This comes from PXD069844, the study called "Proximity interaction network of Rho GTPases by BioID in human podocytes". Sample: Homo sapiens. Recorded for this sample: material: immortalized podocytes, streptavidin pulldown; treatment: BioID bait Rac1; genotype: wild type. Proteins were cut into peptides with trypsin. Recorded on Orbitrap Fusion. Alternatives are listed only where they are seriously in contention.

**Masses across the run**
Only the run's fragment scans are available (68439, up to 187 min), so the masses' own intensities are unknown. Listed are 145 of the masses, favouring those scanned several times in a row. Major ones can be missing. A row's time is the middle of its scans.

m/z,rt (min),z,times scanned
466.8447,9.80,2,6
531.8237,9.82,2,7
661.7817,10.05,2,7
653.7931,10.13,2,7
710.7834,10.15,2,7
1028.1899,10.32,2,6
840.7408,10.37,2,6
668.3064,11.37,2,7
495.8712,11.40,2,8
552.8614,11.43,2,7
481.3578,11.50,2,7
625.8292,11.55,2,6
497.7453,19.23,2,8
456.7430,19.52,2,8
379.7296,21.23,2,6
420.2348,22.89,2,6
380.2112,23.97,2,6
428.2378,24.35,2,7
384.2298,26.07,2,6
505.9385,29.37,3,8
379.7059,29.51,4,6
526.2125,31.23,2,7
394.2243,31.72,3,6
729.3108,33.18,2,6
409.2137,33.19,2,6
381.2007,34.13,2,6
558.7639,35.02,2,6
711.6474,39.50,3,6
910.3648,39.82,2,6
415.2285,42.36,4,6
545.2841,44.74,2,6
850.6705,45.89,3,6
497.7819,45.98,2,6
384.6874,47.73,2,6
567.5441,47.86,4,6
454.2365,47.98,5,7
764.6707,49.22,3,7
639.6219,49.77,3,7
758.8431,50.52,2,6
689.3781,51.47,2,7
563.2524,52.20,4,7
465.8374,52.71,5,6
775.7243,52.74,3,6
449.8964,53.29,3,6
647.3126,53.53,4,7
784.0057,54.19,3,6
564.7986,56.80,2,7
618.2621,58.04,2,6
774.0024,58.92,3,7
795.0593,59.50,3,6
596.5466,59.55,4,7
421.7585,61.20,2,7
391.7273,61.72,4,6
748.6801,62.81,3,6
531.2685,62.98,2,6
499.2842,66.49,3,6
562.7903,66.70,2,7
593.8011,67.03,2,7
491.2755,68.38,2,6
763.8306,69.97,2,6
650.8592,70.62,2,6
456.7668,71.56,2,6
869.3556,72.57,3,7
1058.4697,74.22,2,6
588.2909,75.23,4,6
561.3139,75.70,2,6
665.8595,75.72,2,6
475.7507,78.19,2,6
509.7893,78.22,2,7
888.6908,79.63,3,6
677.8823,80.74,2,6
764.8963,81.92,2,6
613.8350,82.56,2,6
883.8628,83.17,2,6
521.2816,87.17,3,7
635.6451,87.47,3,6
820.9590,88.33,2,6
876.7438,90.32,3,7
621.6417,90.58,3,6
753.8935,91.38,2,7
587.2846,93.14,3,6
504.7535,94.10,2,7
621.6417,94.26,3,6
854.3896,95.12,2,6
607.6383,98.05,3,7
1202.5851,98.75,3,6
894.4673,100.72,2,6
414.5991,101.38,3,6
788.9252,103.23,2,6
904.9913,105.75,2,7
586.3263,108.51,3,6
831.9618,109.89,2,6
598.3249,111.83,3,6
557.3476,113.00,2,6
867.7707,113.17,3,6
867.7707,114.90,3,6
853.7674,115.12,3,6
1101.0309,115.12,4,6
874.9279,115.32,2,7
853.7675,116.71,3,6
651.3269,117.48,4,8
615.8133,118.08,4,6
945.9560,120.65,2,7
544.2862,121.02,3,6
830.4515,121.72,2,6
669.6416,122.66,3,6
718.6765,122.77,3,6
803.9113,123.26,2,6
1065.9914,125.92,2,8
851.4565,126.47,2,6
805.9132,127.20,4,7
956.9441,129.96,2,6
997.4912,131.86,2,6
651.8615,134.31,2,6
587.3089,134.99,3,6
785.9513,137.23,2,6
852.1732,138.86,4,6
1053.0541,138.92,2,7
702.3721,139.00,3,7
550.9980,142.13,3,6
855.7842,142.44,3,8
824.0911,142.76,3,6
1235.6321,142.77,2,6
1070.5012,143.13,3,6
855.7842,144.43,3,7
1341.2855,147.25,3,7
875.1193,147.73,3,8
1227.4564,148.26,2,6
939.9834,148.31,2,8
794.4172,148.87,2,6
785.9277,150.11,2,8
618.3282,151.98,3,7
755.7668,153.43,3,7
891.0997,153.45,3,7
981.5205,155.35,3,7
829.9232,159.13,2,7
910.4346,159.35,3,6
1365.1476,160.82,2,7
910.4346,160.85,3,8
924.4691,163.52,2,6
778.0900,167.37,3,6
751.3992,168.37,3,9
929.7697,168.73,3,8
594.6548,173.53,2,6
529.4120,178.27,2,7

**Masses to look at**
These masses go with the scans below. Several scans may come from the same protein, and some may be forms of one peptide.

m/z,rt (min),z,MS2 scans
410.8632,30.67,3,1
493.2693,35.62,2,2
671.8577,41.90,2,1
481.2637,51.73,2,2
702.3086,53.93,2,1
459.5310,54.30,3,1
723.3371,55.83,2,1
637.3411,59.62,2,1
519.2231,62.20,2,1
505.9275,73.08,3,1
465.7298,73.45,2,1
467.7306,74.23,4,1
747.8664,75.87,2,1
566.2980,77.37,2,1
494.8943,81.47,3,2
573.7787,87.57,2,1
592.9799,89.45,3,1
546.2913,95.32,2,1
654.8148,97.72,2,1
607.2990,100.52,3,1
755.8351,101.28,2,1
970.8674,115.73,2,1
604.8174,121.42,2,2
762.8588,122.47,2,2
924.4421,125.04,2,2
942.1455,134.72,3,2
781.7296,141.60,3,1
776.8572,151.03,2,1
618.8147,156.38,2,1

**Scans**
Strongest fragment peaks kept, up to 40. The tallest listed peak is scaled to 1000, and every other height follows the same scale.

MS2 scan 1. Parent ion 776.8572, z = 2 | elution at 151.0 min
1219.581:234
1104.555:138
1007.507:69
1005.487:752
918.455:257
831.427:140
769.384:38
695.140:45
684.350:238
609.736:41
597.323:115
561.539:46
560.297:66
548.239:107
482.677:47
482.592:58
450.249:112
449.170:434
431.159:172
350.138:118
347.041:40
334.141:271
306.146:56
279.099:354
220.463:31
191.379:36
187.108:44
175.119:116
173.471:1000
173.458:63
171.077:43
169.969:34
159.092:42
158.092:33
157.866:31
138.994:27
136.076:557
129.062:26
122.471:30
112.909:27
Labelled peaks: {"y1 +R": 175.119, "y3 +FQ": 450.249, "y4 +F": 597.323, "y5 +S": 684.350, "y6 +F": 831.427, "y7 +S": 918.455, "y8 +S": 1005.487, "y9 +V": 1104.555, "y10 +D": 1219.581, "b2 +[+27.9949]-AA": 171.077, "b3 +Y": 334.141, "b4 +D": 449.170, "b5 +V": 548.239, "y1-NH3": 158.092, "b4-H2O": 431.159, "a3": 306.146, "int VS": 187.108, "int YD": 279.099, "int AYD": 350.138, "imm Y": 136.076}
Best match: [+27.9949]-AAYDVSSFSFFQR (strong)

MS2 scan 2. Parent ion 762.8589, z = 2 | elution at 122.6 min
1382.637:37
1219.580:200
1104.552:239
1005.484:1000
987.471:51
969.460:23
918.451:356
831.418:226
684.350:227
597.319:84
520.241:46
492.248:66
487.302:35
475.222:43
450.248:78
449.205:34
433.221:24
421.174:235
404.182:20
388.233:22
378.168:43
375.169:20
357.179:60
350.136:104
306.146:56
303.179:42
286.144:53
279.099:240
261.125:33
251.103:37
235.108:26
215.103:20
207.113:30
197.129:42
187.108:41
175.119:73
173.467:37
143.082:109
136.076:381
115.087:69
Compared with scan 1, the neutral mass is about 28.00 Da lighter. The peaks in common include that scan's y3, y4, y5, y6, y7, y8, y9 and y10. Shifted by that mass: that scan's b2 to 143.082, b3 to 306.146, b4 to 421.174, b5 to 520.241.
Labelled peaks: {"y1 +R": 175.119, "y2 +Q": 303.179, "y3 +F": 450.248, "y4 +F": 597.319, "y5 +S": 684.350, "y6 +F": 831.418, "y7 +S": 918.451, "y8 +S": 1005.484, "y9 +V": 1104.552, "y10 +D": 1219.580, "y11 +Y": 1382.637, "b2 +AA": 143.082, "b3 +Y": 306.146, "b4 +D": 421.174, "b5 +V": 520.241, "y3-NH3": 433.221, "y8-H2O": 987.471, "a2": 115.087, "a5": 492.248, "int VS": 187.108, "int AY-CO": 207.113, "int DV": 215.103, "int AY": 235.108, "int YD-CO": 251.103, "int YD": 279.099, "int AYD": 350.136, "int YDV": 378.168, "int AYDV": 449.205, "imm Y": 136.076}
Best match: AAYDVSSFSFFQR (very strong)

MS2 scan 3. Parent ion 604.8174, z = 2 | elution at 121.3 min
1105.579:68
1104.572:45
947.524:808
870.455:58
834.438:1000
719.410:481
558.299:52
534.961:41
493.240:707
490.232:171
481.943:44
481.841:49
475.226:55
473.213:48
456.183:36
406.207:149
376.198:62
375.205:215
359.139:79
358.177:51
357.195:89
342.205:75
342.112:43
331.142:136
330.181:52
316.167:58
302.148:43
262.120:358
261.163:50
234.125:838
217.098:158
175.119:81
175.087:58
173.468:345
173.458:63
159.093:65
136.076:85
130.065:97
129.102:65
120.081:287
Labelled peaks: {"y1 +R": 175.119, "y4 +SSG": 406.207, "y5 +S": 493.240, "y7 +LI": 719.410, "y8 +D": 834.438, "y9 +L": 947.524, "b2 +NF": 262.120, "b3 +L": 375.205, "b4 +D": 490.232, "y3-NH3": 302.148, "y5-H2O": 475.226, "b3-H2O": 357.195, "b3-NH3": 358.177, "a2": 234.125, "int FL": 261.163, "int LDL": 342.205, "imm F": 120.081}
Best match: NFLDLISSSGR (very strong)

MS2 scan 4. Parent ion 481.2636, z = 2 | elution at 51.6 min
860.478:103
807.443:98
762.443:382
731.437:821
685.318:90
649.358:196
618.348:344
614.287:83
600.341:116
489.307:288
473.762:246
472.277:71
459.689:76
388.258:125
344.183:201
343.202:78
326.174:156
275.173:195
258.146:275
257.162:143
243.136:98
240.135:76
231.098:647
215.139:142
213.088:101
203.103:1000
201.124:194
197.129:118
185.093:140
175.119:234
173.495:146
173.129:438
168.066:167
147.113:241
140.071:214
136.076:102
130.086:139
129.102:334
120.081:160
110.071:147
Labelled peaks: {"y1 +K": 147.113, "y2 +Q": 275.173, "y3 +L": 388.258, "y4 +T": 489.307, "y5 +E": 618.348, "y6 +L": 731.437, "y7 +E": 860.478, "b2 +TE": 231.098, "b3 +L": 344.183, "y1-H2O": 129.102, "y1-NH3": 130.086, "y2-H2O": 257.162, "y2-NH3": 258.146, "y4-NH3": 472.277, "y5-H2O": 600.341, "b2-H2O": 213.088, "b3-H2O": 326.174, "a2": 203.103, "int TL-H2O": 197.129, "int TL": 215.139, "int EL": 243.136, "int TLQ": 343.202}
Best match: TELETLQK (very strong)

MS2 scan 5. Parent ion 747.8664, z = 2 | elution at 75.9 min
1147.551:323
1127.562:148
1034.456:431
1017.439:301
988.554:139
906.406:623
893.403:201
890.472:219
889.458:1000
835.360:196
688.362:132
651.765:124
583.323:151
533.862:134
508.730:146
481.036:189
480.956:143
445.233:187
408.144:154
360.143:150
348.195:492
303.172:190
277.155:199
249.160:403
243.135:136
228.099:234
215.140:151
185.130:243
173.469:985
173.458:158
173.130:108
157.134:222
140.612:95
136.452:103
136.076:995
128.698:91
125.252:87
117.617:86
Labelled peaks: {"y7": 835.360, "y8 +A": 906.406, "y9 +Q": 1034.456, "y10 +I": 1147.551, "b2 +AL": 185.130, "b3 +Y": 348.195, "y9-NH3": 1017.439, "y9-H2O++": 508.730, "a2": 157.134, "imm Y": 136.076}
Best match: ALYIQANNC[+58.0055]VEAK (strong)

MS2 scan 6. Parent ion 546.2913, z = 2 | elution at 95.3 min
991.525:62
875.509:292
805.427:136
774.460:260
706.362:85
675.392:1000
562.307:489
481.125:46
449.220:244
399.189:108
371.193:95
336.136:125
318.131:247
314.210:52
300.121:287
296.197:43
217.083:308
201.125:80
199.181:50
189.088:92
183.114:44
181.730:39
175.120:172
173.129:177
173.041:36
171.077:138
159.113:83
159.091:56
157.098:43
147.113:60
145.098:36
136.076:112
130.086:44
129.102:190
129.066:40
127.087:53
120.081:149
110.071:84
Labelled peaks: {"y1 +R": 175.120, "y2 +C[+58.0055]": 336.136, "y3 +L": 449.220, "y4 +I": 562.307, "y5 +L": 675.392, "y6 +V": 774.460, "y7 +T": 875.509, "b2 +TD": 217.083, "b3 +T": 318.131, "b3-H2O": 300.121, "b4-H2O": 399.189, "a2": 189.088, "int TV-CO": 173.129, "int TV-H2O": 183.114, "int TV": 201.125, "int TVL-H2O": 296.197, "int TVL": 314.210}
Best match: TDTVLILC[+58.0055]R (very strong)

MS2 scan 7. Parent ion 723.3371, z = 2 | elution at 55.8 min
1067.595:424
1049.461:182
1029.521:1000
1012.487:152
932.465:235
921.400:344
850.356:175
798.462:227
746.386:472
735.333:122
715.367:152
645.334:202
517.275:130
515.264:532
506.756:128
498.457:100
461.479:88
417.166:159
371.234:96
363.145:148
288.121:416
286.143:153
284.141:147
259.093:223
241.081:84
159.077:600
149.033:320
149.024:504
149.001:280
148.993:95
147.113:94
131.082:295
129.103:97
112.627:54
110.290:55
Labelled peaks: {"y1 +K": 147.113, "y4 +NQQ": 517.275, "y5 +Q": 645.334, "y6 +T": 746.386, "y7 +W": 932.465, "y8 +P": 1029.521, "y8++": 515.264, "b2 +SA": 159.077, "b3 +E": 288.121, "b4 +E": 417.166, "y1-H2O": 129.103, "y8-NH3": 1012.487, "y8-NH3++": 506.756, "a2": 131.082, "int EE-H2O": 241.081, "int EE": 259.093, "int PW": 284.141}
Best match: SAEEPWTQNQQK (very strong)

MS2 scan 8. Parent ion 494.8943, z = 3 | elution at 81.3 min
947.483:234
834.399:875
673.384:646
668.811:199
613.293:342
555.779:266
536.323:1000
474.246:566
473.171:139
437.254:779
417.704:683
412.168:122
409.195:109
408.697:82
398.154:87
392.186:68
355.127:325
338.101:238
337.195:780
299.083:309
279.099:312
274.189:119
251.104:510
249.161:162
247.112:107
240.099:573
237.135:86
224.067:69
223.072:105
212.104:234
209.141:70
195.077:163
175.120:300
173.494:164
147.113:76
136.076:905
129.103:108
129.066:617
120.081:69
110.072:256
Labelled peaks: {"y1 +R": 175.120, "y2 +V": 274.189, "y3 +Y": 437.254, "y4 +V": 536.323, "y5 +H": 673.384, "y5++": 337.195, "y6 +C[+58.0055]": 834.399, "y6++": 417.704, "y7 +L": 947.483, "y7++": 474.246, "y8++ +Y": 555.779, "y9++ +D": 613.293, "y9+++": 409.195, "y10-NH3++": 668.811, "b2-H2O": 240.099, "b3-H2O": 355.127, "int HV-CO": 209.141, "int HV": 237.135, "int DY-CO": 251.104, "int DY": 279.099, "int C[+58.0055]H": 299.083, "int DYL": 392.186, "int C[+58.0055]HV": 398.154, "int LC[+58.0055]H": 412.168, "imm H": 110.072, "imm Y": 136.076}
Best match: EQDYLC[+58.0055]HVYVR (very strong)

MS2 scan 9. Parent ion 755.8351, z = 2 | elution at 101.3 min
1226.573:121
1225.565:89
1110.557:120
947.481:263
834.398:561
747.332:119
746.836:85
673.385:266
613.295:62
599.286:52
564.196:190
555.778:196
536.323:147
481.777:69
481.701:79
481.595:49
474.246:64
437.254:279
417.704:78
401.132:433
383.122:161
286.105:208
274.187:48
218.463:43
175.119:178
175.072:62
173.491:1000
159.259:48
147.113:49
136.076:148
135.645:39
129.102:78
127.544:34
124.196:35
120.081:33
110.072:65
Relative to scan 8, the neutral mass is about 27.99 Da heavier. The peaks in common include scan 8's y4, y5, y6, y6++, y7, y7++, y8++ and y9++.
Labelled peaks: {"y1 +R": 175.119, "y2 +V": 274.187, "y3 +Y": 437.254, "y4 +V": 536.323, "y5 +H": 673.385, "y6 +C[+58.0055]": 834.398, "y6++": 417.704, "y7 +L": 947.481, "y7++": 474.246, "y8 +Y": 1110.557, "y8++": 555.778, "y9 +D": 1225.565, "y9++": 613.295, "b2 +[+27.9949]-EQ": 286.105, "b3 +D": 401.132, "b4 +Y": 564.196, "b3-H2O": 383.122, "prec-H2O++": 746.836, "prec-NH3++": 747.332, "imm H": 110.072, "imm Y": 136.076, "y9 13C": 1226.573}
Best match: [+27.9949]-EQDYLC[+58.0055]HVYVR (strong)

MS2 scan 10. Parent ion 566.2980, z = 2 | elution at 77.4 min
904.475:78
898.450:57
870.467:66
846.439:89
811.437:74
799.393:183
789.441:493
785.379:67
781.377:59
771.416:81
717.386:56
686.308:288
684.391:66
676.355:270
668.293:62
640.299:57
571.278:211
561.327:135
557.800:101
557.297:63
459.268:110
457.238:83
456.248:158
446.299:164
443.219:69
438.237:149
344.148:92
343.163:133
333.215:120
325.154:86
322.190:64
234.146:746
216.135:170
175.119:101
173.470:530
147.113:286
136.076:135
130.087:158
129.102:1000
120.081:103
Labelled peaks: {"y1 +K": 147.113, "y2 +S": 234.146, "y3 +V": 333.215, "y4 +L": 446.299, "y5 +D": 561.327, "y6 +D": 676.355, "y7 +L": 789.441, "y8++ +K": 459.268, "b3 +[+27.9949]-GEK": 343.163, "b4 +L": 456.248, "b5 +D": 571.278, "b6 +D": 686.308, "b7 +L": 799.393, "b8 +V": 898.450, "y1-H2O": 129.102, "y1-NH3": 130.087, "y2-H2O": 216.135, "b3-H2O": 325.154, "b4-H2O": 438.237, "b6-H2O": 668.293, "b7-H2O": 781.377, "a8": 870.467, "prec-H2O++": 557.297, "int LDD": 344.148, "int DDLV": 443.219}
Best match: [+27.9949]-GEKLDDLVSK (strong)

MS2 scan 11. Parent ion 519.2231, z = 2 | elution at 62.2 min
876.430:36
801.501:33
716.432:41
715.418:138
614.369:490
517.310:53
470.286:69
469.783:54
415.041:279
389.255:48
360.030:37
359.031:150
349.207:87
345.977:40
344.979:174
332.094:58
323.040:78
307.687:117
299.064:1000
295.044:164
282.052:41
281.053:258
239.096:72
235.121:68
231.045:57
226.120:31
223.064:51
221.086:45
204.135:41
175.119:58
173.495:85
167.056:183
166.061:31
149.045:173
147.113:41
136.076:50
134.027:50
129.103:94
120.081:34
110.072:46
Labelled peaks: {"y1 +R": 175.119, "y3 +LT": 389.255, "y4 +Q": 517.310, "y5 +P": 614.369, "y5++": 307.687, "y6 +T": 715.418, "y7 +C[+58.0055]": 876.430, "b2 +C[+58.0055]C[+58.0055]": 323.040, "y6-H2O++": 349.207, "a1": 134.027, "a2": 295.044}
Best match: C[+58.0055]C[+58.0055]TPQLTR (very strong)

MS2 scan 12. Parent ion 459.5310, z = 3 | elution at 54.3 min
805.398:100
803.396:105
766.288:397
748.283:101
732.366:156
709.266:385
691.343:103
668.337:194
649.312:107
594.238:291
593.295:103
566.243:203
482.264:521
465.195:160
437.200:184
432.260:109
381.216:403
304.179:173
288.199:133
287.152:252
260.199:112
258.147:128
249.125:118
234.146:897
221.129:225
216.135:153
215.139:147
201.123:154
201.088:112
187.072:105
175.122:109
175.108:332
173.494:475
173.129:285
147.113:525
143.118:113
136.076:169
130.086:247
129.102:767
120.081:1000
Labelled peaks: {"y1 +K": 147.113, "y2 +S": 234.146, "y3 +F": 381.216, "y4 +T": 482.264, "b2 +FR": 304.179, "b3 +C[+58.0055]": 465.195, "b4 +E": 594.238, "b5 +D": 709.266, "b6 +G": 766.288, "y1-H2O": 129.102, "y1-NH3": 130.086, "y2-H2O": 216.135, "y5-H2O": 593.295, "b2-NH3": 287.152, "b6-H2O": 748.283, "a3": 437.200, "a4": 566.243, "int GE": 187.072, "int TF-CO": 221.129, "int TF": 249.125, "imm F": 120.081}
Best match: FRC[+58.0055]EDGETFSK (very strong)

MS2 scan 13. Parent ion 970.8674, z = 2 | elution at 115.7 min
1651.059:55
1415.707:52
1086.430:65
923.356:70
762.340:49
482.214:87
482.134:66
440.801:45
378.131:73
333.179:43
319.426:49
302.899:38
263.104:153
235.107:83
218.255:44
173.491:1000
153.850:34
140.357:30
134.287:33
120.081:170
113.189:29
Labelled peaks: {"y3 +EGK": 333.179, "y7": 762.340, "y8 +C[+58.0055]": 923.356, "y9 +Y": 1086.430, "b2 +FD": 263.104, "a2": 235.107, "int DFD": 378.131, "imm F": 120.081}
Best match: FDFDDGGTYC[+58.0055]GGWEEGK (strong)

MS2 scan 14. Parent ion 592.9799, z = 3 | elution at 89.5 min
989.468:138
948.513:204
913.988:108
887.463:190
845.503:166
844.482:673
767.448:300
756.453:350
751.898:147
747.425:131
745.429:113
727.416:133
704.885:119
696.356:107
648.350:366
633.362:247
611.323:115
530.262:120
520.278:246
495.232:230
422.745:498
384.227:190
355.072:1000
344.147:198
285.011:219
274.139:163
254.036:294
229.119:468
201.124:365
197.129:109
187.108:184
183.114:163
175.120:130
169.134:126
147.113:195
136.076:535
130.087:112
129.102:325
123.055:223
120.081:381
Labelled peaks: {"y1 +K": 147.113, "y5": 520.278, "y6 +L": 633.362, "y9 +SEV": 948.513, "y11++ +SK[+58.0055]": 611.323, "b2 +LD": 229.119, "b3 +D": 344.147, "y1-H2O": 129.102, "y1-NH3": 130.087, "a2": 201.124}
Best match: LDDLVSK[+58.0055]SEVLGTQSK (weak)

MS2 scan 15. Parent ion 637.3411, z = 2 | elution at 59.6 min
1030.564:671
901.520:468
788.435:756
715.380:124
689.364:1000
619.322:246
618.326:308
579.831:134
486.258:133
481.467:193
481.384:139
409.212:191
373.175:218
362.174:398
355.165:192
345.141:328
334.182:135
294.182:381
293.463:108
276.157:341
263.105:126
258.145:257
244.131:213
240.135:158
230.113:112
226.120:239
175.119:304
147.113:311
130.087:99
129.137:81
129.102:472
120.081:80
Labelled peaks: {"y1 +R": 175.119, "y6": 618.326, "y7 +A": 689.364, "y8 +V": 788.435, "y9 +L": 901.520, "y10 +E": 1030.564, "y11++ +K": 579.831, "b2 +DK": 244.131, "b3 +E": 373.175, "b4 +L": 486.258, "b2-H2O": 226.120, "b3-H2O": 355.165, "int ASA": 230.113, "int KE-H2O": 240.135, "int KE": 258.145}
Best match: DKELVASAGLDR (very strong)

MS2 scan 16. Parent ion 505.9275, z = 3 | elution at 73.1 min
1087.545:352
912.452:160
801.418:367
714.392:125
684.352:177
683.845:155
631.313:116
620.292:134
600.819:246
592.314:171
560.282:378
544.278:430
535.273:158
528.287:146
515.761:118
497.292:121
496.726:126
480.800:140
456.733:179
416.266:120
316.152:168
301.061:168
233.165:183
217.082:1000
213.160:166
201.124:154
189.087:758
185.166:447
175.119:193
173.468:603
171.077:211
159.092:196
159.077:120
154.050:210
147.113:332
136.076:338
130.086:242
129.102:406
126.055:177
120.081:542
Labelled peaks: {"y1 +K": 147.113, "y4 +AFY": 528.287, "y5 +K[+58.0055]": 714.392, "y6 +S": 801.418, "y8++ +TQ": 515.761, "y9 +G": 1087.545, "y9++": 544.278, "y10++ +L": 600.819, "b2 +SE": 217.082, "b3 +V": 316.152, "y1-H2O": 129.102, "y1-NH3": 130.086, "y7-NH3": 912.452, "y7-NH3++": 456.733, "y9-H2O++": 535.273, "y10-NH3++": 592.314, "a2": 189.087, "int GT": 159.077, "int VL-CO": 185.166, "int VL": 213.160, "imm F": 120.081, "imm Y": 136.076}
Best match: SEVLGTQSK[+58.0055]AFYK (moderate)

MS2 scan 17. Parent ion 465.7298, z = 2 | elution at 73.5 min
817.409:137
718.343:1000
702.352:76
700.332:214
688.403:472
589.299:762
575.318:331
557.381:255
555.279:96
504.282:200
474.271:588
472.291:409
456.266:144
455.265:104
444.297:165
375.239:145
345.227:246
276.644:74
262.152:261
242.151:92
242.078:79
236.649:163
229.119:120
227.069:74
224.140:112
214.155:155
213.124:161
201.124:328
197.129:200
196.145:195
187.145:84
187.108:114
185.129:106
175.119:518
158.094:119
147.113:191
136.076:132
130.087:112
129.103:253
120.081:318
Labelled peaks: {"y1 +R": 175.119, "y3 +GL": 345.227, "y4 +E": 474.271, "y5 +D": 589.299, "y6 +E": 718.343, "y7 +V": 817.409, "b2 +[+42.0106]-AV": 213.124, "y1-NH3": 158.094, "y6-H2O": 700.332, "a2": 185.129, "int VE-CO": 201.124, "int VE": 229.119}
Best match: [+42.0106]-AVEDEGLR (very strong)

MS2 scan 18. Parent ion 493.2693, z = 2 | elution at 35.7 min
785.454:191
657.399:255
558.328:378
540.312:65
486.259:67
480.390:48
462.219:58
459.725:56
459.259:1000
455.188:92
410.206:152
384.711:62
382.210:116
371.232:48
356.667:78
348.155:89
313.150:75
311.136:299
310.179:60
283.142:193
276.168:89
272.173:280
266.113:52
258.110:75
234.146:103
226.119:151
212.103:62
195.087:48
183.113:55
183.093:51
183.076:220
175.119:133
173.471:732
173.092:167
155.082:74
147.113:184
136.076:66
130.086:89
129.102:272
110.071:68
Labelled peaks: {"y1 +K": 147.113, "y2 +S": 234.146, "y4 +PQ": 459.259, "y5 +V": 558.328, "y6 +V": 657.399, "y8 +GA": 785.454, "b3 +EAG": 258.110, "y1-H2O": 129.102, "y1-NH3": 130.086, "y5-H2O": 540.312, "b2-H2O": 183.076, "b4-H2O": 311.136, "b5-H2O": 410.206, "a2": 173.092, "int PQ": 226.119, "int PQS": 313.150}
Best match: EAGAVVPQSK (very strong)

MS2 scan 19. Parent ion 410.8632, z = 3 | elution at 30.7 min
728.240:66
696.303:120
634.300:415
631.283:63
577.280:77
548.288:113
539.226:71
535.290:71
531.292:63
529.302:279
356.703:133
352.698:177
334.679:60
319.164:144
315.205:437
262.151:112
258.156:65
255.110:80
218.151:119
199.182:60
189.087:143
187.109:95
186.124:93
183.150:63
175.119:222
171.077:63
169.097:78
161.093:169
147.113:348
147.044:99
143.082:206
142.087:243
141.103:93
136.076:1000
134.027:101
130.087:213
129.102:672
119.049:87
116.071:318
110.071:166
Labelled peaks: {"y1 +K": 147.113, "y3 +GD": 319.164, "y5 +PI": 529.302, "y1-H2O": 129.102, "y1-NH3": 130.087, "imm H": 110.071, "imm Y": 136.076}
Best match: YGSQEHPIGDK (strong)

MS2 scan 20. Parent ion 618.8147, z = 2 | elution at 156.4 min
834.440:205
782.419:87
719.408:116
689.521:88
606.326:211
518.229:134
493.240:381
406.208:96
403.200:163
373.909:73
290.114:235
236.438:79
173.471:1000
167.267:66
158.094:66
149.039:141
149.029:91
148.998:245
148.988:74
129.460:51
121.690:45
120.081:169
Against scan 3, this peptide measures about 27.99 Da heavier. The peaks in common include scan 3's y4, y5, y7 and y8. Moved by the same mass: that scan's b2 to 290.114, b3 to 403.200, b4 to 518.229.
Labelled peaks: {"y4": 406.208, "y5 +S": 493.240, "y6 +I": 606.326, "y7 +L": 719.408, "y8 +D": 834.440, "b2 +[+27.9949]-NF": 290.114, "b3 +L": 403.200, "b4 +D": 518.229, "y1-NH3": 158.094, "imm F": 120.081}
Best match: [+27.9949]-NFLDLISSSGR (strong)

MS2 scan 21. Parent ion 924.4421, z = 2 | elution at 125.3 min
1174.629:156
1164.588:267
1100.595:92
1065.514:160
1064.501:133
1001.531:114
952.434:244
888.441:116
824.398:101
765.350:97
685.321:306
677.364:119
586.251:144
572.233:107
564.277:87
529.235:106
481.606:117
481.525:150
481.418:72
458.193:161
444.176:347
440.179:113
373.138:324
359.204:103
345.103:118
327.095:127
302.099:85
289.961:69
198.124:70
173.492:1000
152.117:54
Labelled peaks: {"y3 +PSR": 359.204, "y6 +NEY": 765.350, "y9 +IAD": 1064.501, "b3 +[+27.9949]-NDS": 345.103, "b4 +L": 458.193, "b5 +A": 529.235, "b6 +G": 586.251, "b7 +V": 685.321, "b3-H2O": 327.095, "b4-H2O": 440.179, "b11-H2O": 1065.514}
Best match: [+27.9949]-NDSLAGVVIADNEYPSR (strong)

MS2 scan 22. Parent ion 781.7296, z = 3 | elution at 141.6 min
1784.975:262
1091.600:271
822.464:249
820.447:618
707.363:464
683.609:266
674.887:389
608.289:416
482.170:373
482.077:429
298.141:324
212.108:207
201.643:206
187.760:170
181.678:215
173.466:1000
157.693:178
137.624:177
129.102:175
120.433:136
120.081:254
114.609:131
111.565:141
Labelled peaks: {"y6": 608.289, "y7 +V": 707.363, "y8 +I": 820.447, "y11 +GTI": 1091.600, "y1-H2O": 129.102, "b3-H2O": 298.141}
Best match: DSIYSLAM[+15.9949]NQLGTIIVSGSTEK (weak)

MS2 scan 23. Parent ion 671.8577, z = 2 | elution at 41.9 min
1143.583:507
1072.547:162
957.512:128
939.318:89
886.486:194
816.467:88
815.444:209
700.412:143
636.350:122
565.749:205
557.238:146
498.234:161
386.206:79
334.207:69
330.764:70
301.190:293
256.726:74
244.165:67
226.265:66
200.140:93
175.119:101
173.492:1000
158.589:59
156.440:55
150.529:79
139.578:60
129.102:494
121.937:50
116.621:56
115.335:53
Labelled peaks: {"y1 +R": 175.119, "y7": 700.412, "y8 +D": 815.444, "y9 +A": 886.486, "y10 +A": 957.512, "y11 +D": 1072.547, "y12 +A": 1143.583, "y13++ +K": 636.350, "b2 +AK": 200.140, "b4 +AD": 386.206}
Best match: AKADAADQAALAAR (very strong)

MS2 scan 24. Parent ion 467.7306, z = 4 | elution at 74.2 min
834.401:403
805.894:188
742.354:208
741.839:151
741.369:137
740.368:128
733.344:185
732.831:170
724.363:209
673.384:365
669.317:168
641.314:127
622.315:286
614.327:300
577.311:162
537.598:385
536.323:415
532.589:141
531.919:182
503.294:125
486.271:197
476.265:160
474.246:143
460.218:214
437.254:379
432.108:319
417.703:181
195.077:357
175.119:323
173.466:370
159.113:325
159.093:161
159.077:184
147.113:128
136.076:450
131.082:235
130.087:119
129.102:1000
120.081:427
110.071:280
Compared with scan 8, the neutral mass is about 385.23 Da heavier. Shared peaks include scan 8's y1, y3, y4, y5, y6, y6++ and y7++. Moved by the same mass, divided by the ion's charge: that scan's y9++ to 805.894 (y12++ here), y9+++ to 537.598 (y12+++ here).
Labelled peaks: {"y1 +R": 175.119, "y3 +YV": 437.254, "y4 +V": 536.323, "y5 +H": 673.384, "y6 +C[+58.0055]": 834.401, "y6++": 417.703, "y7++ +L": 474.246, "y11++": 741.839, "y12++ +K": 805.894, "y12+++": 537.598, "b2 +AS": 159.077, "y11-H2O++": 732.831, "b7-H2O": 740.368, "a2": 131.082, "imm H": 110.071, "imm Y": 136.076}
Best match: ASVKEQDYLC[+58.0055]HVYVR (very strong)

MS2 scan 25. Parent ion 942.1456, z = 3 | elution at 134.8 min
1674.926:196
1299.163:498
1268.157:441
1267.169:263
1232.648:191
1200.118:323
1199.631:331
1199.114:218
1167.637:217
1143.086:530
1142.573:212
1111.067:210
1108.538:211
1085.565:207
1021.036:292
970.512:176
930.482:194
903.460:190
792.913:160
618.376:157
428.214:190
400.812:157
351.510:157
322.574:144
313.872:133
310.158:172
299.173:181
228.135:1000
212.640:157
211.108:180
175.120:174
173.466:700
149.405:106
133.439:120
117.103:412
Labelled peaks: {"y1 +R": 175.120, "y9": 1108.538, "y13++": 792.913, "y17++": 1142.573, "y18++ +L": 1199.114, "y20++ +AE": 1299.163, "b2 +VQ": 228.135, "b3 +A": 299.173, "b4 +E": 428.214, "b2-NH3": 211.108}
Best match: VQAELDETK[+226.0776]IILHNTM[+15.9949]ESLLER (very weak)

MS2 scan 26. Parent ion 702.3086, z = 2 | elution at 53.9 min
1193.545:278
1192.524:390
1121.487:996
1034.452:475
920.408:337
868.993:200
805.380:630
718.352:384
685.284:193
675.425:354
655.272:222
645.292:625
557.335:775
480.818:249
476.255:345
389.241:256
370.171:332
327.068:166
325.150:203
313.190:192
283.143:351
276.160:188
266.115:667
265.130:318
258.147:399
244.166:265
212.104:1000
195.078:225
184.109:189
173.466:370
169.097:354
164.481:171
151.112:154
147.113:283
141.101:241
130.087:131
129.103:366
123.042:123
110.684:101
Labelled peaks: {"y1 +K": 147.113, "y2 +E": 276.160, "y3 +L": 389.241, "y5 +PA": 557.335, "y6 +C[+58.0055]": 718.352, "y7 +S": 805.380, "y8 +D": 920.408, "y9 +N": 1034.452, "y10 +S": 1121.487, "y11 +A": 1192.524, "y12++ +P": 645.292, "b2 +NP": 212.104, "b3 +A": 283.143, "b4 +S": 370.171, "y1-H2O": 129.103, "y1-NH3": 130.087, "y2-H2O": 258.147, "b2-NH3": 195.078, "b3-H2O": 265.130, "b3-NH3": 266.115, "a2": 184.109, "int PA": 169.097}
Best match: NPASNDSC[+58.0055]PALEK (very strong)

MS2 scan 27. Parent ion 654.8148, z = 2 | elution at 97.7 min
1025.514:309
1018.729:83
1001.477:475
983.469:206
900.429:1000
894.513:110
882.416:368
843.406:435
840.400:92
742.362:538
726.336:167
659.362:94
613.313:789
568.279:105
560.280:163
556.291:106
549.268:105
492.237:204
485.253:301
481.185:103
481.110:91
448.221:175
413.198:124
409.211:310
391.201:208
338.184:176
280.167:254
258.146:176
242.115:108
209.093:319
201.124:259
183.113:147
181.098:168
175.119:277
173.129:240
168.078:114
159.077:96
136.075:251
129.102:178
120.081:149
Labelled peaks: {"y1 +R": 175.119, "y2 +Y": 338.184, "y3 +F": 485.253, "y4 +A": 556.291, "y5 +G": 613.313, "y6 +E": 742.362, "y7 +T": 843.406, "y8 +G": 900.429, "y9 +T": 1001.477, "b2 +[-17.0265]-QP": 209.093, "b4 +VT": 409.211, "y7-H2O++": 413.198, "y8-H2O": 882.416, "y9-H2O": 983.469, "y9-H2O++": 492.237, "b4-H2O": 391.201, "b5-H2O": 448.221, "b6-H2O": 549.268, "a2": 181.098, "a3": 280.167, "int TG": 159.077, "int VT-CO": 173.129, "int VT-H2O": 183.113, "int VT": 201.124, "int VTG": 258.146, "imm F": 120.081, "imm Y": 136.075}
Best match: [-17.0265]-QPVTGTEGAFYR (very strong)

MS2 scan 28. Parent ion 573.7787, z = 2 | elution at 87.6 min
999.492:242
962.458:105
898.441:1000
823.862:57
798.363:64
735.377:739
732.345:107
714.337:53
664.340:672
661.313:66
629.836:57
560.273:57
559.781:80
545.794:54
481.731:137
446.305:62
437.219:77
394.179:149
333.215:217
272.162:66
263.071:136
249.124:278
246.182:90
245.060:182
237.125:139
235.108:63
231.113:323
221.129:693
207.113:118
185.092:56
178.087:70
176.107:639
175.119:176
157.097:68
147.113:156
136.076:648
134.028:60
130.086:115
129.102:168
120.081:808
Labelled peaks: {"y1 +K": 147.113, "y2 +V": 246.182, "y3 +S": 333.215, "y4 +L": 446.305, "y6 +GC[+58.0055]": 664.340, "y7 +A": 735.377, "y8 +Y": 898.441, "y9 +T": 999.492, "b2 +FT": 249.124, "y1-H2O": 129.102, "y1-NH3": 130.086, "b2-H2O": 231.113, "b3-H2O": 394.179, "a2": 221.129, "int YA-CO": 207.113, "int YA": 235.108, "imm F": 120.081, "imm Y": 136.076}
Best match: FTYAGC[+58.0055]LSVK (very strong)

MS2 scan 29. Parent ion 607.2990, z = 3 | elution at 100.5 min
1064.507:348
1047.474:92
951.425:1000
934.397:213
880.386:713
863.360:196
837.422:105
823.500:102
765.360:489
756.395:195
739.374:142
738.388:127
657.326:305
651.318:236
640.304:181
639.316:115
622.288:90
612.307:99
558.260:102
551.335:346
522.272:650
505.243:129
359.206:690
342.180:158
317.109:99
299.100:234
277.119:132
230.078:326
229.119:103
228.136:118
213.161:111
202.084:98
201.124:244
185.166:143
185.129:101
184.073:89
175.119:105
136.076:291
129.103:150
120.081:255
Compared with scan 21, this peptide measures about 27.99 Da lighter. Recurring here: scan 21's y3, y6 and y9. Moved by the same mass: scan 21's b3 to 317.109, b6 to 558.260, b7 to 657.326.
Labelled peaks: {"y1 +R": 175.119, "y3 +PS": 359.206, "y4 +Y": 522.272, "y5 +E": 651.318, "y6 +N": 765.360, "y7 +D": 880.386, "y8 +A": 951.425, "y9 +I": 1064.507, "b2 +ND": 230.078, "b3 +S": 317.109, "b6 +LAG": 558.260, "b7 +V": 657.326, "b8 +V": 756.395, "y3-NH3": 342.180, "y4-NH3": 505.243, "y7-NH3": 863.360, "y8-NH3": 934.397, "y9-NH3": 1047.474, "b3-H2O": 299.100, "b7-H2O": 639.316, "b7-NH3": 640.304, "b8-H2O": 738.388, "b8-NH3": 739.374, "a2": 202.084, "int LA": 185.129, "int VI-CO": 185.166, "int SL": 201.124, "int VI": 213.161, "int AGV": 228.136, "imm Y": 136.076}
Best match: NDSLAGVVIADNEYPSR (very strong)

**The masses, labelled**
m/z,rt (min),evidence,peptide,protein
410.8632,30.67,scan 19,YGSQEHPIGDK,RASA3
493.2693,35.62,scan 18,EAGAVVPQSK,JPH1
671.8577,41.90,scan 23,AKADAADQAALAAR,JPH1
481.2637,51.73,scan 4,TELETLQK,DNAJC1
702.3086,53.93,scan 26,NPASNDSC[+58.0055]PALEK,JPH1
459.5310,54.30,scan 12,FRC[+58.0055]EDGETFSK,CCN1
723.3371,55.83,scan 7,SAEEPWTQNQQK,DNAJC1
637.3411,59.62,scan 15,DKELVASAGLDR,WDR48
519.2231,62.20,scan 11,C[+58.0055]C[+58.0055]TPQLTR,CCN1
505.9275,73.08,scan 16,SEVLGTQSK[+58.0055]AFYK (uncertain),"YKT6, if the peptide is right"
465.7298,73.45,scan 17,[+42.0106]-AVEDEGLR,RASA3
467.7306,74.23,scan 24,ASVKEQDYLC[+58.0055]HVYVR,YKT6
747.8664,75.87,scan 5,ALYIQANNC[+58.0055]VEAK,RASA3
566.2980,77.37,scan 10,[+27.9949]-GEKLDDLVSK,YKT6
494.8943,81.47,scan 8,EQDYLC[+58.0055]HVYVR,YKT6
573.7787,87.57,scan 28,FTYAGC[+58.0055]LSVK,CCN1
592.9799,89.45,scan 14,LDDLVSK[+58.0055]SEVLGTQSK (only a guess),"YKT6, if the peptide is right"
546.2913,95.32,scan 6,TDTVLILC[+58.0055]R,CACYBP
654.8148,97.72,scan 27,[-17.0265]-QPVTGTEGAFYR,LMCD1
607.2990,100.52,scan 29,NDSLAGVVIADNEYPSR,YKT6
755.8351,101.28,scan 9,[+27.9949]-EQDYLC[+58.0055]HVYVR,YKT6
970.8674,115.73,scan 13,FDFDDGGTYC[+58.0055]GGWEEGK,JPH1
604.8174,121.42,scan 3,NFLDLISSSGR,RASA3
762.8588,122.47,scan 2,AAYDVSSFSFFQR,YKT6
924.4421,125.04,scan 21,[+27.9949]-NDSLAGVVIADNEYPSR,YKT6
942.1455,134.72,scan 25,VQAELDETK[+226.0776]IILHNTM[+15.9949]ESLLER (only a guess),"YKT6, if the peptide is right"
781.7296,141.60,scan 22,DSIYSLAM[+15.9949]NQLGTIIVSGSTEK (uncertain),"WDR48, if the peptide is right"
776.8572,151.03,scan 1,[+27.9949]-AAYDVSSFSFFQR,YKT6
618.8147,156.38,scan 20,[+27.9949]-NFLDLISSSGR,RASA3

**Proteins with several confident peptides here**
- Scans 1, 2, 8, 9, 10, 21, 24 and 29: 5 peptides of Synaptobrevin homolog YKT6 (YKT6, O15498). These scans cover residues 21-33, 57-88 and 164-173 of its 198 residues. Scans 14, 16 and 25 may belong here too.
- Scans 3, 5, 17, 19 and 20: 4 peptides of Ras GTPase-activating protein 3 (RASA3, Q14644). These scans cover residues 2-9, 556-566, 654-666 and 807-817 of its 834 residues.
- Scans 4 and 7: 2 peptides of DnaJ homolog subfamily C member 1 (DNAJC1, Q96KC8). These scans cover residues 267-274 and 492-503 of its 554 residues.
- Scans 11, 12 and 28: 3 peptides of CCN family member 1 (CCN1, O00622). These scans cover residues 298-307, 322-329 and 335-345 of its 381 residues.
- Scans 13, 18, 23 and 26: 4 peptides of Junctophilin-1 (JPH1, Q9HDC5). These scans cover residues 6-22, 386-399, 522-531 and 619-631 of its 661 residues.